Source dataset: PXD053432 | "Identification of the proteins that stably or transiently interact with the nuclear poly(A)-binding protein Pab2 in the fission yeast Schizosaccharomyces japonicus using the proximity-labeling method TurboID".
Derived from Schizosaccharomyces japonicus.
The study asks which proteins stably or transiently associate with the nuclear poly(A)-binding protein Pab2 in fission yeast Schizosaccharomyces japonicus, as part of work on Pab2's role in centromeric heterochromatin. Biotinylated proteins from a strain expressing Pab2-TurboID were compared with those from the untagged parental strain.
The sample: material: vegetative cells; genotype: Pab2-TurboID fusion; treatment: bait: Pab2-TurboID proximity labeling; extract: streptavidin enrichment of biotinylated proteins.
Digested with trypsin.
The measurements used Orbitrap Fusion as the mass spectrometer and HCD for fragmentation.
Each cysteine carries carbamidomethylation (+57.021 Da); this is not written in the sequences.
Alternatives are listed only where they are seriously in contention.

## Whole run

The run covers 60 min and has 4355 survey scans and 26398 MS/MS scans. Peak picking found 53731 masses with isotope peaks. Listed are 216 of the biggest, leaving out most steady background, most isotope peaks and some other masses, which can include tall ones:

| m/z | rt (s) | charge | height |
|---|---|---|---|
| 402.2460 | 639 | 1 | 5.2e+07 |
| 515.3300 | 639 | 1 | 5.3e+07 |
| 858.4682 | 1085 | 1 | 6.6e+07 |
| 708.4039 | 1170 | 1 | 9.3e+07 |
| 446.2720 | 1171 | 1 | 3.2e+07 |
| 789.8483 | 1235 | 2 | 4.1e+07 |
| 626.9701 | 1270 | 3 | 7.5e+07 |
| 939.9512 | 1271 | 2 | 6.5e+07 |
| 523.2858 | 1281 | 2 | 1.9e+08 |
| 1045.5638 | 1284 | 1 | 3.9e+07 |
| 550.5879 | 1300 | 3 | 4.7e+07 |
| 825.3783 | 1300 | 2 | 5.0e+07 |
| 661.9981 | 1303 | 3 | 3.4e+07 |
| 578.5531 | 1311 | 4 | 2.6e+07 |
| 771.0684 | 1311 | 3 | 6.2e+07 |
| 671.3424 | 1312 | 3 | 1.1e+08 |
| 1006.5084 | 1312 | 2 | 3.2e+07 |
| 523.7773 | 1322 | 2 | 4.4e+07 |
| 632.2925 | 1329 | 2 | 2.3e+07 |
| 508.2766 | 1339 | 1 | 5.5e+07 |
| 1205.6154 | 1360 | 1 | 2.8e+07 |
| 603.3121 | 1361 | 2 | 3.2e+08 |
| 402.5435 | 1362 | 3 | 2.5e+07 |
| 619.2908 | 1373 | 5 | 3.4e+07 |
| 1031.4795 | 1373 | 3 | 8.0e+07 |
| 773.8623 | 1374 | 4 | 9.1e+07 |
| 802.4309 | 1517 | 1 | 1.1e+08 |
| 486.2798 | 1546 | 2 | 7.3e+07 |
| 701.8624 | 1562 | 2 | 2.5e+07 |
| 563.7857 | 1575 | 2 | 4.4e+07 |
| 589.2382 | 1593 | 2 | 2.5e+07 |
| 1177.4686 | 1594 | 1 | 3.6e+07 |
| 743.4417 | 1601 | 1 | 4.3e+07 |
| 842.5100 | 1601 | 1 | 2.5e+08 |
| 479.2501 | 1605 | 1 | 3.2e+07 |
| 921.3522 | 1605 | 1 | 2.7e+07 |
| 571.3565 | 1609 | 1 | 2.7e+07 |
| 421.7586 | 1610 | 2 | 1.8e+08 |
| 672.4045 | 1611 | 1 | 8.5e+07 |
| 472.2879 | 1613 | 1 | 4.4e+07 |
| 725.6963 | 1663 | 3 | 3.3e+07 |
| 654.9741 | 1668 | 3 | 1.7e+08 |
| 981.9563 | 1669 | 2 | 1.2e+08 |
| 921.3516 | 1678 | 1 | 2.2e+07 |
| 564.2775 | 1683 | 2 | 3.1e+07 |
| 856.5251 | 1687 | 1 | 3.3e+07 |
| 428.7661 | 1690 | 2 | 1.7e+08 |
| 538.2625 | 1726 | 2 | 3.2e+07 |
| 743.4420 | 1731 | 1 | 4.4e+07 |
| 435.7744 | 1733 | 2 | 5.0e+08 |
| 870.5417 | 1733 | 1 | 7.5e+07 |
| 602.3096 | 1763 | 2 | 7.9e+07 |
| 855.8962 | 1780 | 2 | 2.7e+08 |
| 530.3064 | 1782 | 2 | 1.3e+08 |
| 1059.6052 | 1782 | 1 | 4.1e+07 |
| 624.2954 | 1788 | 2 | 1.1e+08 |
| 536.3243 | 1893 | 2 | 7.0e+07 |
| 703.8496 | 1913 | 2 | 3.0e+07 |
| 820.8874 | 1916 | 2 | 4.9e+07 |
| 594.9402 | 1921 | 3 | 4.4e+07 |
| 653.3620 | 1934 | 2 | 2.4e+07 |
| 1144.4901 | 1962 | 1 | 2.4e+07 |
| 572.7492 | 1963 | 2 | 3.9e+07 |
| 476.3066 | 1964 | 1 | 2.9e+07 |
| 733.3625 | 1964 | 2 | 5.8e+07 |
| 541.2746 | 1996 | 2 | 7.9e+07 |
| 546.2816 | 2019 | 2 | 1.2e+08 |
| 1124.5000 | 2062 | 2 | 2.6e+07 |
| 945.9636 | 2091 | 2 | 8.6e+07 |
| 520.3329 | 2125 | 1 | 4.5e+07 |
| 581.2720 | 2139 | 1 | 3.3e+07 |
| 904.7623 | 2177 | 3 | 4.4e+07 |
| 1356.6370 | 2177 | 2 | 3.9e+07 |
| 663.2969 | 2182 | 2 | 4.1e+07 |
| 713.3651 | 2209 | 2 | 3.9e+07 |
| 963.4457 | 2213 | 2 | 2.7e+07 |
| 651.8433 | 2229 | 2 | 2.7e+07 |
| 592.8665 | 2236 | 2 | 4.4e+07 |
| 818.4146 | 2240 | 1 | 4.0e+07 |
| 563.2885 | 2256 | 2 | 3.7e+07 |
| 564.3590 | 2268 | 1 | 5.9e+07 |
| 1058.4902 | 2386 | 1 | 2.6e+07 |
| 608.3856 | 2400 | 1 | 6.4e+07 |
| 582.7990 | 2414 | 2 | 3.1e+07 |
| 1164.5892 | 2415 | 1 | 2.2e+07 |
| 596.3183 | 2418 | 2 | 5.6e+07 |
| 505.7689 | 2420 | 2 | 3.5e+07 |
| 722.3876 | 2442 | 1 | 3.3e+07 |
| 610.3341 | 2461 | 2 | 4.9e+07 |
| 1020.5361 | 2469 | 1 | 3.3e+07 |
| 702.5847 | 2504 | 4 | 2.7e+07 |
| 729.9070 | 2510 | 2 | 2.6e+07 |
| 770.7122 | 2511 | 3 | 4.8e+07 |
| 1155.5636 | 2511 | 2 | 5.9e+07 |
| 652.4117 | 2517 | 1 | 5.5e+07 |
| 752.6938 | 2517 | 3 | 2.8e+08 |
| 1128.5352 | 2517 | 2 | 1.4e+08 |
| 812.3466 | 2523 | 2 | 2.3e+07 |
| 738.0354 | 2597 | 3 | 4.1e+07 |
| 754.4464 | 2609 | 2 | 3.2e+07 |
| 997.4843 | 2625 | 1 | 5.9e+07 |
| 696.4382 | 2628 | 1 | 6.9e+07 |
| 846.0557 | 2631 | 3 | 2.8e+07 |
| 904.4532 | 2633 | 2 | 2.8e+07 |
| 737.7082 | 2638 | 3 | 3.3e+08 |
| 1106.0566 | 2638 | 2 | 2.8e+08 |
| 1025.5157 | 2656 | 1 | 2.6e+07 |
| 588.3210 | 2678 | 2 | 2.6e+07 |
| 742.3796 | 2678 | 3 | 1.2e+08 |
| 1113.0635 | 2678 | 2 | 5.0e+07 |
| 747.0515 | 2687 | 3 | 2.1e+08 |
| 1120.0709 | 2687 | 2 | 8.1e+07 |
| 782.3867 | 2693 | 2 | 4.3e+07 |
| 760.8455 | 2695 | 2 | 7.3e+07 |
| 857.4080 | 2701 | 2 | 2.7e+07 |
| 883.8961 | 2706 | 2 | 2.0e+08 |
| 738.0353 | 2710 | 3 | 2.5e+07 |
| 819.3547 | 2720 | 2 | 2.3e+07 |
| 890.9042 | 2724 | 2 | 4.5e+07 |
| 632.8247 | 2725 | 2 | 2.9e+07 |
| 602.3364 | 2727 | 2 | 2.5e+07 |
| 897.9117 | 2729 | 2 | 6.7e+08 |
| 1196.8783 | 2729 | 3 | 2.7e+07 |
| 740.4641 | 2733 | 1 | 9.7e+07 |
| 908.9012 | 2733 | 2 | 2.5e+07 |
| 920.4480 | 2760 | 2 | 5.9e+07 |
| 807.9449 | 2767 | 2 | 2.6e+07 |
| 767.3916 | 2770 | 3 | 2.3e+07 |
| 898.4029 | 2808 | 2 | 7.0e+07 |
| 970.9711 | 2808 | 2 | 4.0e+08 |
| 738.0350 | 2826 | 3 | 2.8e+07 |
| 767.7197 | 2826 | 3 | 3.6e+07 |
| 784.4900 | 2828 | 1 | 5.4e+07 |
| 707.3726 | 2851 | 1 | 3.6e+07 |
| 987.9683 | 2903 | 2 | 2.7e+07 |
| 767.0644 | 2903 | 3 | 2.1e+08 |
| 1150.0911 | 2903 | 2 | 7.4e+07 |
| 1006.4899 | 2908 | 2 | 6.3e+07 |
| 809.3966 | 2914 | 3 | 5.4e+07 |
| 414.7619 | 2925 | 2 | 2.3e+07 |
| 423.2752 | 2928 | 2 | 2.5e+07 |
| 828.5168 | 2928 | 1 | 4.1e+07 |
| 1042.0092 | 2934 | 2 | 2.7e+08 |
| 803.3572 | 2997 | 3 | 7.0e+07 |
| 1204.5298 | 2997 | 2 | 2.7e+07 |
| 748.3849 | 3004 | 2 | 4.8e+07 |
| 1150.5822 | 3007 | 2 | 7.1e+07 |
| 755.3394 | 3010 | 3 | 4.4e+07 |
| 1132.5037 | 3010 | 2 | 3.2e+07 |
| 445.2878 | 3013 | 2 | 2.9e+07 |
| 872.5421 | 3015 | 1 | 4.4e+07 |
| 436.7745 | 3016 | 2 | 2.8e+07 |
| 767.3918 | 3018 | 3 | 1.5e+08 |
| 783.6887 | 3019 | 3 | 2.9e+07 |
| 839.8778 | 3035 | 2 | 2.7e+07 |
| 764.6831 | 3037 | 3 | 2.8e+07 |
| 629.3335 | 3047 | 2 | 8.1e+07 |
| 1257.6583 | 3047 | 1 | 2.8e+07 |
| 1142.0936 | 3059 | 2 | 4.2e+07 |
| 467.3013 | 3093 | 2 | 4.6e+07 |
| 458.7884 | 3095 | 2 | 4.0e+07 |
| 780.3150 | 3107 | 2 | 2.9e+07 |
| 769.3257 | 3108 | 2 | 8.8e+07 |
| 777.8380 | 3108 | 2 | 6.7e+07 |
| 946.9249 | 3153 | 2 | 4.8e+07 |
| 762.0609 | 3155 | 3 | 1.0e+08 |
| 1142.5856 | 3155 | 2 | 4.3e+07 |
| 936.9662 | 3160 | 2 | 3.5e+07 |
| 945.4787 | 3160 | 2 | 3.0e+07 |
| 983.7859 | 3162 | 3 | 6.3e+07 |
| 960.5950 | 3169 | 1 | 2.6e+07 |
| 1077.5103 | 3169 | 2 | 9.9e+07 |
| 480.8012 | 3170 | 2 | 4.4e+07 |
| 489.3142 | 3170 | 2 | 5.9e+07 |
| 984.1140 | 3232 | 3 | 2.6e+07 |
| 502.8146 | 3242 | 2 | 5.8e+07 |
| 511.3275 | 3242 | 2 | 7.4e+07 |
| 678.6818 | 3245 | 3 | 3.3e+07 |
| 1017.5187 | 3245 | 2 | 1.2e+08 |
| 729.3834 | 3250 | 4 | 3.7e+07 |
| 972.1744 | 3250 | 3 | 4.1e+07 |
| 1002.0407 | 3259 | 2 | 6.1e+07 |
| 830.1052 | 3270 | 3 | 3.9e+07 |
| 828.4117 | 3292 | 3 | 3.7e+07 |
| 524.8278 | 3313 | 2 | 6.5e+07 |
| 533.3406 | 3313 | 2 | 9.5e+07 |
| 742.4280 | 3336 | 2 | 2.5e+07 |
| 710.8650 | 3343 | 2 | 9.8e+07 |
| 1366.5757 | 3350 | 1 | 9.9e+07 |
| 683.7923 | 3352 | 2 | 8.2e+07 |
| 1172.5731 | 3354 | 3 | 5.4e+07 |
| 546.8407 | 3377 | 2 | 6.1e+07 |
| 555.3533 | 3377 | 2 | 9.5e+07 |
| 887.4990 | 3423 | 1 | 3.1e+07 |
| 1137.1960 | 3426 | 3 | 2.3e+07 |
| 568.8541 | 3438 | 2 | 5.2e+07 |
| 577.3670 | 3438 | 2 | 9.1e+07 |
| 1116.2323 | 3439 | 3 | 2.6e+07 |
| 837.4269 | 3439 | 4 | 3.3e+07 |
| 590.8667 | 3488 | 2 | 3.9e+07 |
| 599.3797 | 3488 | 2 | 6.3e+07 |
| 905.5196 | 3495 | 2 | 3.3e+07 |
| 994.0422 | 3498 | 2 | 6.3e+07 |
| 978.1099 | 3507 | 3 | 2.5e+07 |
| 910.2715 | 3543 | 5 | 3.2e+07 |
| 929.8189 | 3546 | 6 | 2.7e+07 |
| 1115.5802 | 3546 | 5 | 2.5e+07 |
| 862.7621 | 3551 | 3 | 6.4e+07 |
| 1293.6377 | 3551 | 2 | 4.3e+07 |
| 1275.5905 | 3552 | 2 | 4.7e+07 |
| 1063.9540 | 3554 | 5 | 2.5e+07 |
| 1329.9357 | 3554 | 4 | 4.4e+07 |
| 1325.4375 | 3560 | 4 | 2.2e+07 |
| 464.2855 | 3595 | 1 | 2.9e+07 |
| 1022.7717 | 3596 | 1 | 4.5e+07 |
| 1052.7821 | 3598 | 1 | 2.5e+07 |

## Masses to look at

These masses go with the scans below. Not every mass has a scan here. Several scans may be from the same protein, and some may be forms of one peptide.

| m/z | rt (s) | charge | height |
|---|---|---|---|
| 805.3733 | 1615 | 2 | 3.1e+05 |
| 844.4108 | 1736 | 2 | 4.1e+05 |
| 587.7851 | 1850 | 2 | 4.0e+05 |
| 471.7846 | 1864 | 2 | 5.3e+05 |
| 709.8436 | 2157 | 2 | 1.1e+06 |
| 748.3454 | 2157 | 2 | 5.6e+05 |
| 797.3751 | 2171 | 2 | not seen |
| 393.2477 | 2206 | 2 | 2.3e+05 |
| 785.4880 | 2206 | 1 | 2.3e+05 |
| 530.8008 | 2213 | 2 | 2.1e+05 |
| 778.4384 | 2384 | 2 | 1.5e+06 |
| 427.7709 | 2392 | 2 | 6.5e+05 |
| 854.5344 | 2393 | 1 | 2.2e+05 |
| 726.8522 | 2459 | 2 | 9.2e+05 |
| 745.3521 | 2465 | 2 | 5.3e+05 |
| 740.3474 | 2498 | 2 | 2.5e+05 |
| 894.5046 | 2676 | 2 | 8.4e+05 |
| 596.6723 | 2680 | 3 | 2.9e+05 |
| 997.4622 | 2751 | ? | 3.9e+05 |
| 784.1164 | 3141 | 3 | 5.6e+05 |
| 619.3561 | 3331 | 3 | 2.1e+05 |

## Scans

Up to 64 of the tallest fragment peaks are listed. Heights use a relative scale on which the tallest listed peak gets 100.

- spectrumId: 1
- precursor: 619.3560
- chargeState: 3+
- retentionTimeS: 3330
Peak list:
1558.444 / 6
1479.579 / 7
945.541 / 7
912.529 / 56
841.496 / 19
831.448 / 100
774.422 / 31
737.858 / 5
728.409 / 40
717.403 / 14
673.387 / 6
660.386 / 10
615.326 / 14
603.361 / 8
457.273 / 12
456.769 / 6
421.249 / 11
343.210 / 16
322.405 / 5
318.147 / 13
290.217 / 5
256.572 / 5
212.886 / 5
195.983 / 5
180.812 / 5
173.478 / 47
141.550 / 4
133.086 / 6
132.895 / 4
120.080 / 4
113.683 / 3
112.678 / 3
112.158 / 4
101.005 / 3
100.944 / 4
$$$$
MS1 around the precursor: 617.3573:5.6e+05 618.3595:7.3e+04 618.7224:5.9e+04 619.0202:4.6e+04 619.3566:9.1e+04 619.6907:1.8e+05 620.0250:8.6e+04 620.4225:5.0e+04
Rank 1: FRPDVIIAIGGGGFIPAR
Conf.: almost certain
From: Xanthine phosphoribosyltransferase (hpt1, T0S307)
Marked peaks: 120.080 -> imm(F); 343.210 -> y3; 421.249 -> b7^2; 456.769 -> b8^2; 603.361 -> y5; 615.326 -> b5; 660.386 -> y6; 717.403 -> y7; 728.409 -> b6; 774.422 -> y8; 831.448 -> y9; 841.496 -> b7; 912.529 -> b8

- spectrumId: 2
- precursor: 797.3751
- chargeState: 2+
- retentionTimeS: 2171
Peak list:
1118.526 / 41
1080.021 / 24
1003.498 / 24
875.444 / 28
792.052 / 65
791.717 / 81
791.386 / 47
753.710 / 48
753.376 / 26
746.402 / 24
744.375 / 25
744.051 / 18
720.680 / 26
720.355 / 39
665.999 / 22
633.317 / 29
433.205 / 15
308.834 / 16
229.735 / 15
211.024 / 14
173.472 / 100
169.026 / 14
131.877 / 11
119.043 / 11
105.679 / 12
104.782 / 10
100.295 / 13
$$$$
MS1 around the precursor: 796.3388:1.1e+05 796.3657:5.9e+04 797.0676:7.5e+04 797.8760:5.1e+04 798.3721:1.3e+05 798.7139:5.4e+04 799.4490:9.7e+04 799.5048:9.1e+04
Rank 1: SVASMDQELTVEER
Conf.: highly likely
From: 14-3-3 family protein Rad24 (rad24, B6K202)
Marked peaks: 433.205 -> y3; 633.317 -> y5; 746.402 -> y6; 875.444 -> y7; 1003.498 -> y8; 1118.526 -> y9

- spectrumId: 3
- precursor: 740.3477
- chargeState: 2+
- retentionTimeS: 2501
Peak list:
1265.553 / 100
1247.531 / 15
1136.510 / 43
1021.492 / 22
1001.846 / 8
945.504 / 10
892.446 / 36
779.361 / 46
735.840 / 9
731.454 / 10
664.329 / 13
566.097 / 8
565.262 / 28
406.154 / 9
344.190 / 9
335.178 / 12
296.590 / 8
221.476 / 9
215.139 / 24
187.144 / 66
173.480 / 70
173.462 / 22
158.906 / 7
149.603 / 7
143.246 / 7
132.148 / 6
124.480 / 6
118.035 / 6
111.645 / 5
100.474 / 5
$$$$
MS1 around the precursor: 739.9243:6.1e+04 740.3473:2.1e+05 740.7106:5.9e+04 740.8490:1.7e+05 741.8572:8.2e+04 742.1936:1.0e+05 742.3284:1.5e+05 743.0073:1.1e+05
Rank 1: TIEDELDVTEGMK
Conf.: almost certain
From: Hsp60-like protein (mcp60, B6JVZ9)
Marked peaks: 187.144 -> a2; 215.139 -> b2; 335.178 -> y3; 565.262 -> y5; 664.329 -> y6; 779.361 -> y7; 892.446 -> y8; 1021.492 -> y9; 1136.510 -> y10; 1247.531 -> y11-H2O; 1265.553 -> y11

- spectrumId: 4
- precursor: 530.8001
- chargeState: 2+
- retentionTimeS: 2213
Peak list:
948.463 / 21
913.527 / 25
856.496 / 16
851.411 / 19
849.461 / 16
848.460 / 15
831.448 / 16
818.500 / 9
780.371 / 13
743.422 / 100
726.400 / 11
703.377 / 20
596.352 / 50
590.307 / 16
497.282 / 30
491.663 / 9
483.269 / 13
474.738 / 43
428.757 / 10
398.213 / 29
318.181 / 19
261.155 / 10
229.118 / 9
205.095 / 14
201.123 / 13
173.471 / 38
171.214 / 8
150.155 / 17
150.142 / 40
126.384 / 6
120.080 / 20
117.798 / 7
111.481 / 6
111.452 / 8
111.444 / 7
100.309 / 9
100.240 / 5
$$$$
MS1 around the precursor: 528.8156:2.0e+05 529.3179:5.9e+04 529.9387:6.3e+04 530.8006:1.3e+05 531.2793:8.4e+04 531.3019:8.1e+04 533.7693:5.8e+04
Rank 1: FGIFVVHNK
Conf.: almost certain
From: Xanthine phosphoribosyltransferase (hpt1, T0S307)
Marked peaks: 120.080 -> imm(F); 205.095 -> b2; 261.155 -> y2; 318.181 -> b3; 398.213 -> y3; 428.757 -> y7^2; 483.269 -> internal FVVH; 497.282 -> y4; 596.352 -> y5; 726.400 -> y6-NH3; 743.422 -> y6; 856.496 -> y7; 913.527 -> y8

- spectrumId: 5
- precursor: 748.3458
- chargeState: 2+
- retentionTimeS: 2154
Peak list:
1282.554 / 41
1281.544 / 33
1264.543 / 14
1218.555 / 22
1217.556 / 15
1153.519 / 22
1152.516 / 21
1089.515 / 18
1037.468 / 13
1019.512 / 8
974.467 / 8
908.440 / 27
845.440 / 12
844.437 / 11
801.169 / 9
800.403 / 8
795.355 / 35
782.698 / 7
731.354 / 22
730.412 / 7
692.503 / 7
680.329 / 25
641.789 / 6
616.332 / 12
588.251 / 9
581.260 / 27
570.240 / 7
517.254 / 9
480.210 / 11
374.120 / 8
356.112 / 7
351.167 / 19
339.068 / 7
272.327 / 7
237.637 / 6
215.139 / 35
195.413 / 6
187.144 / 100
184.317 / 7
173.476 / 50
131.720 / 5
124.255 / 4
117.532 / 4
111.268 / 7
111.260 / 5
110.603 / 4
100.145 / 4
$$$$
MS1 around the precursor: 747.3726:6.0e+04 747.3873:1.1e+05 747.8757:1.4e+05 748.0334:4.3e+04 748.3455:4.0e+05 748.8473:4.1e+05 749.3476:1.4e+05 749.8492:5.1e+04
Against scan 3, the neutral mass is about 16.00 Da heavier. Recurring here: that scan's b2. Moved by the same mass: scan 3's y3 to 351.167, y5 to 581.260, y6 to 680.329, y7 to 795.355, y8 to 908.440.
Rank 1: TIEDELDVTEGM[Oxidation]K
Conf.: almost certain
From: Hsp60-like protein (mcp60, B6JVZ9)
Marked peaks: 187.144 -> a2; 215.139 -> b2; 351.167 -> y3; 374.120 -> internal EDE; 480.210 -> y4; 570.240 -> b5-H2O; 581.260 -> y5; 588.251 -> b5; 616.332 -> y6-CH4SO; 680.329 -> y6; 731.354 -> y7-CH4SO; 795.355 -> y7; 844.437 -> y8-CH4SO; 908.440 -> y8; 1152.516 -> y10; 1153.519 -> y10 M+1; 1217.556 -> y11-CH4SO; 1218.555 -> y11-CH4SO M+1; 1281.544 -> y11; 1282.554 -> y11 M+1

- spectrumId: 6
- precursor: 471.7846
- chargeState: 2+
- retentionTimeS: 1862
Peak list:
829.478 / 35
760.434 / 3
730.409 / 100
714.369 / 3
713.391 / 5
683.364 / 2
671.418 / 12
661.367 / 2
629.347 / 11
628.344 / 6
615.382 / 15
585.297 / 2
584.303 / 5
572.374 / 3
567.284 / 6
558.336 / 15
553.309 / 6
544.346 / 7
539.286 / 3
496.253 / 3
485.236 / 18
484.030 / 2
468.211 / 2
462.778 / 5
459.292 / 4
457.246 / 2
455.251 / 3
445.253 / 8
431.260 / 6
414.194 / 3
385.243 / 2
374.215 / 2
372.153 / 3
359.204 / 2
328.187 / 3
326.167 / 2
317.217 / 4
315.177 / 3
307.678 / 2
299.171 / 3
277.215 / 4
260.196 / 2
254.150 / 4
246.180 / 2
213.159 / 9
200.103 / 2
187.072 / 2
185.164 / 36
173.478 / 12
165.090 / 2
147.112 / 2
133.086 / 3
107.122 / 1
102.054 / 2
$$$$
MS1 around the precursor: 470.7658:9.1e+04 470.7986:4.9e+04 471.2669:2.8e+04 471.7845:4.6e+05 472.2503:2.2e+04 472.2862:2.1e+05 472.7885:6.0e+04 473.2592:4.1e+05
Rank 1: IVDALNAVK
Conf.: almost certain
From: Hsp60-like protein (mcp60, B6JVZ9)
Marked peaks: 147.112 -> y1; 185.164 -> a2; 187.072 -> internal DA; 213.159 -> b2; 246.180 -> y2; 299.171 -> internal ALN; 317.217 -> y3; 328.187 -> b3; 414.194 -> internal DALN; 431.260 -> y4; 462.778 -> precursor-H2O^2; 544.346 -> y5; 615.382 -> y6; 713.391 -> y7-NH3; 730.409 -> y7; 829.478 -> y8
Likely interfering peptide: ASILLAAQR [z=2] - 374.215 -> y3; 385.243 -> b4; 445.253 -> y4; 558.336 -> y5; 671.418 -> y6

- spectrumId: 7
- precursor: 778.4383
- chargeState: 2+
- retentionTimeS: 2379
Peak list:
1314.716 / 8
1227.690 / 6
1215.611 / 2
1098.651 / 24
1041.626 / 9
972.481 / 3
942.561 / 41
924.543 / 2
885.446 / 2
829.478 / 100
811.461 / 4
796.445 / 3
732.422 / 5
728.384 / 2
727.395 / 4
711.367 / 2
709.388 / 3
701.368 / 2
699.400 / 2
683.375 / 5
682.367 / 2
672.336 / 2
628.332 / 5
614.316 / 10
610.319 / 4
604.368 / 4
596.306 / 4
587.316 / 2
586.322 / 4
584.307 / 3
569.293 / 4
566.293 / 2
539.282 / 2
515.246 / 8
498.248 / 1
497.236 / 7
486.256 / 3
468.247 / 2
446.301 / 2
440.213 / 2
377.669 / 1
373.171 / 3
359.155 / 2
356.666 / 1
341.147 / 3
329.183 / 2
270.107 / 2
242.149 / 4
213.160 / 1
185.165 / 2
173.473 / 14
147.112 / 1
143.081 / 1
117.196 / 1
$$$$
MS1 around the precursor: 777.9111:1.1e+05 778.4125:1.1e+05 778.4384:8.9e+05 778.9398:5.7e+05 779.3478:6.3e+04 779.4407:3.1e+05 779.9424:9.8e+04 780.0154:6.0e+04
Rank 1: AAVSEGVLPGAGTSLVK
Conf.: almost certain
From: Hsp60-like protein (mcp60, B6JVZ9)
Marked peaks: 143.081 -> b2; 147.112 -> y1; 185.165 -> internal VL-CO; 213.160 -> internal VL; 242.149 -> b3; 329.183 -> b4; 373.171 -> internal VSEG; 440.213 -> b5-H2O; 446.301 -> y4; 497.236 -> b6-H2O; 515.246 -> b6; 586.322 -> a7; 596.306 -> b7-H2O; 604.368 -> y6; 614.316 -> b7; 699.400 -> a8; 709.388 -> b8-H2O; 727.395 -> b8; 732.422 -> y8; 811.461 -> y9-H2O; 829.478 -> y9; 924.543 -> y10-H2O; 942.561 -> y10; 1041.626 -> y11; 1098.651 -> y12; 1227.690 -> y13; 1314.716 -> y14

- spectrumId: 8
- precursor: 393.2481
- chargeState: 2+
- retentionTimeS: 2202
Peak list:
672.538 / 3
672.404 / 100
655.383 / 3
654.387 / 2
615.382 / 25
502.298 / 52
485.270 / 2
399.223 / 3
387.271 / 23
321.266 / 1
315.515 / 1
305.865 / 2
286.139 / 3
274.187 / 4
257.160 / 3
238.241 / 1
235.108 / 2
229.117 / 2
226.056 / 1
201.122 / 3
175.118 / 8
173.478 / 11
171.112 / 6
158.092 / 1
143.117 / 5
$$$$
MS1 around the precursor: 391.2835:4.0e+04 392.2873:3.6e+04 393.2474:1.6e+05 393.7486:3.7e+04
Rank 1: LGIDIVR
Conf.: almost certain
From: Hsp60-like protein (mcp60, B6JVZ9)
Marked peaks: 143.117 -> a2; 158.092 -> y1-NH3; 171.112 -> b2; 175.118 -> y1; 201.122 -> internal ID-CO; 229.117 -> internal ID; 257.160 -> y2-NH3; 274.187 -> y2; 286.139 -> internal GID; 387.271 -> y3; 399.223 -> b4; 485.270 -> y4-NH3; 502.298 -> y4; 615.382 -> y5; 654.387 -> y6-H2O; 655.383 -> y6-NH3; 672.404 -> y6

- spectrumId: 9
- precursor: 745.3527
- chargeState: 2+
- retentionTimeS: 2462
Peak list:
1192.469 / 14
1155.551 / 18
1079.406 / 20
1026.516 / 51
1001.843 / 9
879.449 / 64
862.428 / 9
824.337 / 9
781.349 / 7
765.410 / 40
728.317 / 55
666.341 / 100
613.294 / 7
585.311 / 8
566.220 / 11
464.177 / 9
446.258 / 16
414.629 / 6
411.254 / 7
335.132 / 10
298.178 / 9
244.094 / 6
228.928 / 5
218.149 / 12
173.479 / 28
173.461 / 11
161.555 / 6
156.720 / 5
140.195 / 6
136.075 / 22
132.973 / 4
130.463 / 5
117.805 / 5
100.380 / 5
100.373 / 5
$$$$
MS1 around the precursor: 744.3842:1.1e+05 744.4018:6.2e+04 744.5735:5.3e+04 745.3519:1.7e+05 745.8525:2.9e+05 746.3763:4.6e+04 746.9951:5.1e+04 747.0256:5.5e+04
Rank 1: YGNEFNVGYDIAK
Conf.: almost certain
From: Hsp60-like protein (mcp60, B6JVZ9)
Marked peaks: 136.075 -> imm(Y); 218.149 -> y2; 335.132 -> b3; 446.258 -> y4; 464.177 -> b4; 666.341 -> y6; 765.410 -> y7; 862.428 -> y8-NH3; 879.449 -> y8; 1026.516 -> y9; 1155.551 -> y10

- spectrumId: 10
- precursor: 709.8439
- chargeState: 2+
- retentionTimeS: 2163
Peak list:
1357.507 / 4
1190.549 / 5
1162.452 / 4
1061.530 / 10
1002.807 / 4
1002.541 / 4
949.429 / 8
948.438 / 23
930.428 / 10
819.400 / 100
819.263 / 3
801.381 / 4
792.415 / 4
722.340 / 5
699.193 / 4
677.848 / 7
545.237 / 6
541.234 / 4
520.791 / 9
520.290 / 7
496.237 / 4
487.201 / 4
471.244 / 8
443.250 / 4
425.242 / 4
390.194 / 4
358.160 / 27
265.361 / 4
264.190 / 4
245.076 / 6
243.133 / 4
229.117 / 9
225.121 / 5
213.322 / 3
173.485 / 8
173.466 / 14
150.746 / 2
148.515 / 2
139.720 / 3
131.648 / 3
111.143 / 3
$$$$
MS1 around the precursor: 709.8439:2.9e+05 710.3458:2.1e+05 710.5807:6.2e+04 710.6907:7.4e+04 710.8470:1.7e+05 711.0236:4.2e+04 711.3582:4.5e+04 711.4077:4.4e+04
Rank 1: LDELEPANFDQK
Conf.: almost certain
From: Hsp60-like protein (mcp60, B6JVZ9)
Marked peaks: 225.121 -> internal EL-H2O; 229.117 -> b2; 243.133 -> internal EL; 245.076 -> internal DE; 358.160 -> b3; 390.194 -> y3; 443.250 -> a4; 471.244 -> b4; 487.201 -> internal DELE; 545.237 -> internal PANFD; 722.340 -> y6; 801.381 -> y7-H2O; 819.400 -> y7; 930.428 -> y8-H2O; 948.438 -> y8; 1061.530 -> y9; 1190.549 -> y10

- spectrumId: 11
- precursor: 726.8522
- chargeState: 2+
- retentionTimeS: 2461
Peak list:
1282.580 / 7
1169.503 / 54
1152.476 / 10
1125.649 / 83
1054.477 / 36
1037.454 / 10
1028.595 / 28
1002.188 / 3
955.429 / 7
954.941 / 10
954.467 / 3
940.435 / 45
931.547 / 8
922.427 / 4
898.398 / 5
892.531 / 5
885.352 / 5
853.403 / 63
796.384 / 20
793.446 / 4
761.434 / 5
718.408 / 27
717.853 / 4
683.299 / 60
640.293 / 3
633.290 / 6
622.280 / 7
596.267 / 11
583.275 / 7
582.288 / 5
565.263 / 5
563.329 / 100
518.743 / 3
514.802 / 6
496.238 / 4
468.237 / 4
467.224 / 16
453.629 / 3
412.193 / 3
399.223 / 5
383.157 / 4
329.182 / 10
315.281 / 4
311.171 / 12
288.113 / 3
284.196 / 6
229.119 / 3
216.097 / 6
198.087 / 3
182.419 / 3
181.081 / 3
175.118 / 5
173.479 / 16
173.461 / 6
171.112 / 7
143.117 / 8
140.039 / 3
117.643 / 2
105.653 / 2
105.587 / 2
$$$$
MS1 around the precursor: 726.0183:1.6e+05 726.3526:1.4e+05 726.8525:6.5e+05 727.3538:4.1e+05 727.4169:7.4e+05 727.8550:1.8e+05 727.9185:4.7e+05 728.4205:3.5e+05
Rank 1: GLLDNSGISEYER
Conf.: almost certain
From: Hsp60-like protein (mcp60, B6JVZ9)
Marked peaks: 143.117 -> a2; 171.112 -> b2; 175.118 -> y1; 229.119 -> internal LD; 284.196 -> b3; 399.223 -> b4; 467.224 -> y3; 496.238 -> b5-NH3; 518.743 -> y9-H2O^2; 582.288 -> b6-H2O; 583.275 -> b6-NH3; 596.267 -> y4; 633.290 -> y11-NH3^2; 640.293 -> b7-NH3; 683.299 -> y5; 796.384 -> y6; 853.403 -> y7; 922.427 -> y8-H2O; 940.435 -> y8; 1037.454 -> y9-NH3; 1054.477 -> y9; 1152.476 -> y10-NH3; 1169.503 -> y10; 1282.580 -> y11
Likely interfering peptide: QSLPPGLVVTEVSK [z=2] - 216.097 -> b2; 329.182 -> b3; 761.434 -> y7; 931.547 -> y9; 1028.595 -> y10; 1125.649 -> y11

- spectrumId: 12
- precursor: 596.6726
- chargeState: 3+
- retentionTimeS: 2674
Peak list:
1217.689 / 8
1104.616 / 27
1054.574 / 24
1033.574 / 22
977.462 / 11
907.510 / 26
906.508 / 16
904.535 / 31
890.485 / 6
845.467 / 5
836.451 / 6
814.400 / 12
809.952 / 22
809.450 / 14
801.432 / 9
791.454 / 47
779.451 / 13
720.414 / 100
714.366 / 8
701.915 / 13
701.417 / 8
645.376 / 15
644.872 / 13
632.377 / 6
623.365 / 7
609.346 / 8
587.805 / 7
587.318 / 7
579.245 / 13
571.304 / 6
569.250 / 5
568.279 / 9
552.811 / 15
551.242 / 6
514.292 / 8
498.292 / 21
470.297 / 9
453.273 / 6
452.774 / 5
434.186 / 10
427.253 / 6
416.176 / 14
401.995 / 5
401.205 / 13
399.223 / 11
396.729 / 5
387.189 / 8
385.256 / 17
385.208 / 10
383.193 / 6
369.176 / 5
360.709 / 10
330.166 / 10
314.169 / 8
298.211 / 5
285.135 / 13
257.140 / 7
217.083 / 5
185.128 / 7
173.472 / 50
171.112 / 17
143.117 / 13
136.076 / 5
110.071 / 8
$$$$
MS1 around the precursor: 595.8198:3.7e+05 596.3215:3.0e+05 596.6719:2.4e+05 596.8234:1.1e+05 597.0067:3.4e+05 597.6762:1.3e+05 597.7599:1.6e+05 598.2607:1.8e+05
Rank 1: VASEIALAELAPTHPIR
Conf.: almost certain
From: 14-3-3 family protein Rad24 (rad24, B6K202)
Marked peaks: 110.071 -> imm(H); 143.117 -> a2; 171.112 -> b2; 185.128 -> internal IA; 217.083 -> internal SE; 298.211 -> internal IAL; 314.169 -> internal EIA; 330.166 -> internal SEI; 360.709 -> y6^2; 369.176 -> b4-H2O; 385.208 -> internal ALAE; 385.256 -> y3; 387.189 -> b4; 401.205 -> internal ASEI; 427.253 -> internal EIAL; 452.774 -> y8^2; 453.273 -> y8^2 M+1; 552.811 -> y10^2; 571.304 -> b6; 609.346 -> y11^2; 623.365 -> y5; 644.872 -> y12^2; 645.376 -> y12^2 M+1; 701.417 -> y13^2; 701.915 -> y13^2 M+1; 720.414 -> y6; 791.454 -> y7; 809.450 -> y15^2; 809.952 -> y15^2 M+1; 836.451 -> y16-NH3^2; 904.535 -> y8; 1033.574 -> y9; 1104.616 -> y10; 1217.689 -> y11

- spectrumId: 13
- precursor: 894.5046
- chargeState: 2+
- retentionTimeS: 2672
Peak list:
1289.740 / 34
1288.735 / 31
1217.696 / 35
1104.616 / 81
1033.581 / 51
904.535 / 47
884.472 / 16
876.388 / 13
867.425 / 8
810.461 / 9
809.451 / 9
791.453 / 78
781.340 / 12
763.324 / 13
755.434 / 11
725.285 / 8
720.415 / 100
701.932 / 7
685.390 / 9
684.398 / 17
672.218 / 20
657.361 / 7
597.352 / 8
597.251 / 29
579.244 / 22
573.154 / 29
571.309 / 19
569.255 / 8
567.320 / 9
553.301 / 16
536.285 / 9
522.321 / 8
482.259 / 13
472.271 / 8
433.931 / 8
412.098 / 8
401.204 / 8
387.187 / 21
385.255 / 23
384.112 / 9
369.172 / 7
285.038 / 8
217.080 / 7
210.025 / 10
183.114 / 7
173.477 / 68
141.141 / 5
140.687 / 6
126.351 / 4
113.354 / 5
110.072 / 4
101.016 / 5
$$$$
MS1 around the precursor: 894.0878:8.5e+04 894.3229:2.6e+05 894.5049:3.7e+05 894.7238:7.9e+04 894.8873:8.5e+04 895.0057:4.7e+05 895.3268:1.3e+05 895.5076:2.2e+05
The same neutral mass as scan 12, at another charge and at about the same time. Recurring here: that scan's y3, y6, y7, y8, y9, y10, y11 and y15^2.
Rank 1: VASEIALAELAPTHPIR
Conf.: almost certain
From: 14-3-3 family protein Rad24 (rad24, B6K202)
Marked peaks: 110.072 -> imm(H); 217.080 -> internal SE; 369.172 -> b4-H2O; 385.255 -> y3; 387.187 -> b4; 401.204 -> internal ASEI; 482.259 -> b5-H2O; 553.301 -> b6-H2O; 571.309 -> b6; 684.398 -> b7; 720.415 -> y6; 755.434 -> b8; 791.453 -> y7; 809.451 -> y15^2; 884.472 -> b9; 904.535 -> y8; 1033.581 -> y9; 1104.616 -> y10; 1217.696 -> y11; 1288.735 -> y12; 1289.740 -> y12 M+1

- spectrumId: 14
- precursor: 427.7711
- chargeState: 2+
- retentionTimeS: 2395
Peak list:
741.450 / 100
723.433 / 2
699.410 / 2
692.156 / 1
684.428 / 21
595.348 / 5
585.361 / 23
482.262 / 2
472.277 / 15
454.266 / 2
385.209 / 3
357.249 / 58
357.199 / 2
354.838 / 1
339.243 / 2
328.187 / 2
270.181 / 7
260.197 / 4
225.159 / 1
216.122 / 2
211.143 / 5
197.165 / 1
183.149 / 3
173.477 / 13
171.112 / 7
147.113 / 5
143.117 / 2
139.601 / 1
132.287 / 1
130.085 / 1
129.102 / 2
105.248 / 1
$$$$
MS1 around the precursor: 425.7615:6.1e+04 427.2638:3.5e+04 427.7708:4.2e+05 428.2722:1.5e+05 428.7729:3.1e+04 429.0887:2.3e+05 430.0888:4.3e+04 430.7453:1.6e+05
Rank 1: IGVLDPLK
Conf.: almost certain
From: Hsp60-like protein (mcp60, B6JVZ9)
Marked peaks: 129.102 -> y1-H2O; 130.085 -> y1-NH3; 143.117 -> a2; 147.113 -> y1; 171.112 -> b2; 183.149 -> internal PL-CO; 211.143 -> internal PL; 260.197 -> y2; 270.181 -> b3; 328.187 -> internal VLD; 357.249 -> y3; 385.209 -> internal GVLD; 454.266 -> y4-H2O; 472.277 -> y4; 585.361 -> y5; 595.348 -> b6; 684.428 -> y6; 723.433 -> y7-H2O; 741.450 -> y7

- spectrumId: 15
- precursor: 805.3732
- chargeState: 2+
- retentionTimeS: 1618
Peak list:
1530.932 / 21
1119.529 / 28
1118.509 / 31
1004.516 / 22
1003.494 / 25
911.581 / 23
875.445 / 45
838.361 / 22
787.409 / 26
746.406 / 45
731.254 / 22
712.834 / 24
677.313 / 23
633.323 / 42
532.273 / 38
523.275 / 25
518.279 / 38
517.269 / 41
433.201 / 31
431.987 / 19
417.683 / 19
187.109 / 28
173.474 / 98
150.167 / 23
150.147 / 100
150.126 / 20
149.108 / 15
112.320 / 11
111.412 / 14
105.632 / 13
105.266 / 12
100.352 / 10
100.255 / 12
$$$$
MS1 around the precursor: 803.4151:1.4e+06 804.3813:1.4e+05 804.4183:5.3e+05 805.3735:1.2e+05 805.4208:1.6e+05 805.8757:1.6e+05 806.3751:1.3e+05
Relative to scan 2, this peptide measures about 16.00 Da heavier. Shared peaks include scan 2's y3, y5, y6, y7 and y8.
Rank 1: SVASM[Oxidation]DQELTVEER
Conf.: almost certain
From: 14-3-3 family protein Rad24 (rad24, B6K202)
Marked peaks: 187.109 -> b2; 433.201 -> y3; 532.273 -> y4; 633.323 -> y5; 746.406 -> y6; 875.445 -> y7; 1003.494 -> y8

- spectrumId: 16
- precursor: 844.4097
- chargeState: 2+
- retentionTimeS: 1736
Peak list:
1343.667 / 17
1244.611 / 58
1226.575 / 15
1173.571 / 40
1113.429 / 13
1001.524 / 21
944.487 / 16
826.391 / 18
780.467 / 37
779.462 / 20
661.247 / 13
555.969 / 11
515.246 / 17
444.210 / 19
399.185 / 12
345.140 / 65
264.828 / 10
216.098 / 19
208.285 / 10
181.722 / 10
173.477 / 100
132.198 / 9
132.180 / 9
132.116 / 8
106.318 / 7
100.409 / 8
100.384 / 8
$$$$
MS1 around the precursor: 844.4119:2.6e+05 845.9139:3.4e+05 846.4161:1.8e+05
Rank 1: TNEVAGDGTTTATVLTH
Conf.: highly likely
From: Hsp60-like protein (mcp60, B6JVZ9)
Marked peaks: 216.098 -> b2; 345.140 -> b3; 444.210 -> b4; 515.246 -> b5; 1001.524 -> y10; 1173.571 -> y12; 1244.611 -> y13; 1343.667 -> y14

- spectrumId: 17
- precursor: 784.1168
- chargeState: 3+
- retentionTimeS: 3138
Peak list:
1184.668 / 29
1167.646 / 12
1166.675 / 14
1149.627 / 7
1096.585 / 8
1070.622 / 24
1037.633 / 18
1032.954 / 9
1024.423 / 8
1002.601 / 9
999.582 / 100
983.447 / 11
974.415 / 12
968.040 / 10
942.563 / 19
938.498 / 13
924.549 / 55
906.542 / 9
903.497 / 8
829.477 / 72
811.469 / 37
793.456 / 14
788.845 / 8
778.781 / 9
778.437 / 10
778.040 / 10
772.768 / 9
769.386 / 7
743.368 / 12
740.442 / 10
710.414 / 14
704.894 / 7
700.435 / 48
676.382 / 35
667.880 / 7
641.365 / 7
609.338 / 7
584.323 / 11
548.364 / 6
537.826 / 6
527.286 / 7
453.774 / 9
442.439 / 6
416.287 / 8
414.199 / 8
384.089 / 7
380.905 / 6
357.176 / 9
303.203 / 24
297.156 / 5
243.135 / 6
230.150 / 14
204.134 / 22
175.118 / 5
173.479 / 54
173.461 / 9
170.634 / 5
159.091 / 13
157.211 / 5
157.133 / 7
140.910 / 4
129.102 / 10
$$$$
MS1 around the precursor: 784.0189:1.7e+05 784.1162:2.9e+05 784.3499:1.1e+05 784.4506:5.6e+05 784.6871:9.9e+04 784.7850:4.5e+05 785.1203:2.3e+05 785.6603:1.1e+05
Rank 1: AITKPAQTILENAGLEGNLIVGK
Conf.: almost certain
From: Hsp60-like protein (mcp60, B6JVZ9)
Marked peaks: 129.102 -> y1-H2O; 157.133 -> a2; 204.134 -> y2; 230.150 -> internal TK; 243.135 -> internal LE; 297.156 -> internal PAQ; 303.203 -> y3; 357.176 -> internal LEN; 414.199 -> internal LEGN; 416.287 -> y4; 453.774 -> b9-H2O^2; 584.323 -> y12-NH3^2; 676.382 -> b13^2; 700.435 -> y7; 704.894 -> b14^2; 710.414 -> b7; 778.437 -> precursor-NH3^3; 793.456 -> b8-H2O; 811.469 -> b8; 829.477 -> y8; 906.542 -> b9-H2O; 924.549 -> b9; 942.563 -> y9; 968.040 -> b19^2; 999.582 -> y10; 1037.633 -> b10; 1070.622 -> y11; 1166.675 -> b11; 1167.646 -> y12-NH3; 1184.668 -> y12

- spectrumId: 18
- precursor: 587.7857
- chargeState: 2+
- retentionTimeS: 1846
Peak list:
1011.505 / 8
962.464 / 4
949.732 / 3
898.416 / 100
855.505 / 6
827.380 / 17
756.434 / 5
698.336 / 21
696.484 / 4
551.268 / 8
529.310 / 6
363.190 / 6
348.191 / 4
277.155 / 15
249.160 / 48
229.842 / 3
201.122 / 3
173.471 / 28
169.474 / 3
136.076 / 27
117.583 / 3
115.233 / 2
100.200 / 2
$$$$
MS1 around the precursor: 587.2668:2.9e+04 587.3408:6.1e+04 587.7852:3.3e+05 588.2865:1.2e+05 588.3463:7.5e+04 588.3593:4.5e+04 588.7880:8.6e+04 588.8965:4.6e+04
Rank 1: YLAEFSTSEK
Conf.: almost certain
From: 14-3-3 family protein Rad24 (rad24, B6K202)
Marked peaks: 136.076 -> imm(Y); 249.160 -> a2; 277.155 -> b2; 348.191 -> b3; 363.190 -> y3; 551.268 -> y5; 698.336 -> y6; 827.380 -> y7; 898.416 -> y8; 1011.505 -> y9

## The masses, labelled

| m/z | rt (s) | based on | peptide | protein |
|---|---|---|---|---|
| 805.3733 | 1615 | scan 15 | SVASM[Oxidation]DQELTVEER | rad24 |
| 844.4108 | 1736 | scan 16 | TNEVAGDGTTTATVLTH | mcp60 |
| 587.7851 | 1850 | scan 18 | YLAEFSTSEK | rad24 |
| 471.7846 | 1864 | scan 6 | IVDALNAVK | mcp60 |
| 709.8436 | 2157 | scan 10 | LDELEPANFDQK | mcp60 |
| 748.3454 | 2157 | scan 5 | TIEDELDVTEGM[Oxidation]K | mcp60 |
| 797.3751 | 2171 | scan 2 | SVASMDQELTVEER | rad24 |
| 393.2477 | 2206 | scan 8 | LGIDIVR | mcp60 |
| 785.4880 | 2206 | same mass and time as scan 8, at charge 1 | LGIDIVR | mcp60 |
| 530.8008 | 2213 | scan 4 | FGIFVVHNK | hpt1 |
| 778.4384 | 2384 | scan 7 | AAVSEGVLPGAGTSLVK | mcp60 |
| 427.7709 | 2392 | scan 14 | IGVLDPLK | mcp60 |
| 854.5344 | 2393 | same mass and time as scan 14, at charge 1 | IGVLDPLK | mcp60 |
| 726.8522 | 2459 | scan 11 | GLLDNSGISEYER | mcp60 |
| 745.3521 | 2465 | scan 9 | YGNEFNVGYDIAK | mcp60 |
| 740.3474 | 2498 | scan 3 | TIEDELDVTEGMK | mcp60 |
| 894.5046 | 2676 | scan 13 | VASEIALAELAPTHPIR | rad24 |
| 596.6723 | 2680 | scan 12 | VASEIALAELAPTHPIR | rad24 |
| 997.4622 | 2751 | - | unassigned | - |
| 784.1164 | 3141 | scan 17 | AITKPAQTILENAGLEGNLIVGK | mcp60 |
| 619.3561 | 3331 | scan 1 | FRPDVIIAIGGGGFIPAR | hpt1 |

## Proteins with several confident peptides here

- Scans 1 and 4: 2 peptides of Xanthine phosphoribosyltransferase (hpt1, T0S307). These scans cover residues 28-45 and 146-154 of its 205 residues.
- Scans 2, 12, 13, 15 and 18: 3 peptides of 14-3-3 family protein Rad24 (rad24, B6K202). These scans cover residues 31-44, 133-142 and 156-172 of its 277 residues.
- Scans 3, 5, 6, 7, 8, 9, 10, 11, 14, 16 and 17: 10 peptides of Hsp60-like protein (mcp60, B6JVZ9). These scans cover residues 113-129, 214-226, 383-395, 429-454, 459-477, 479-501, 506-518 and 527-534 of its 579 residues.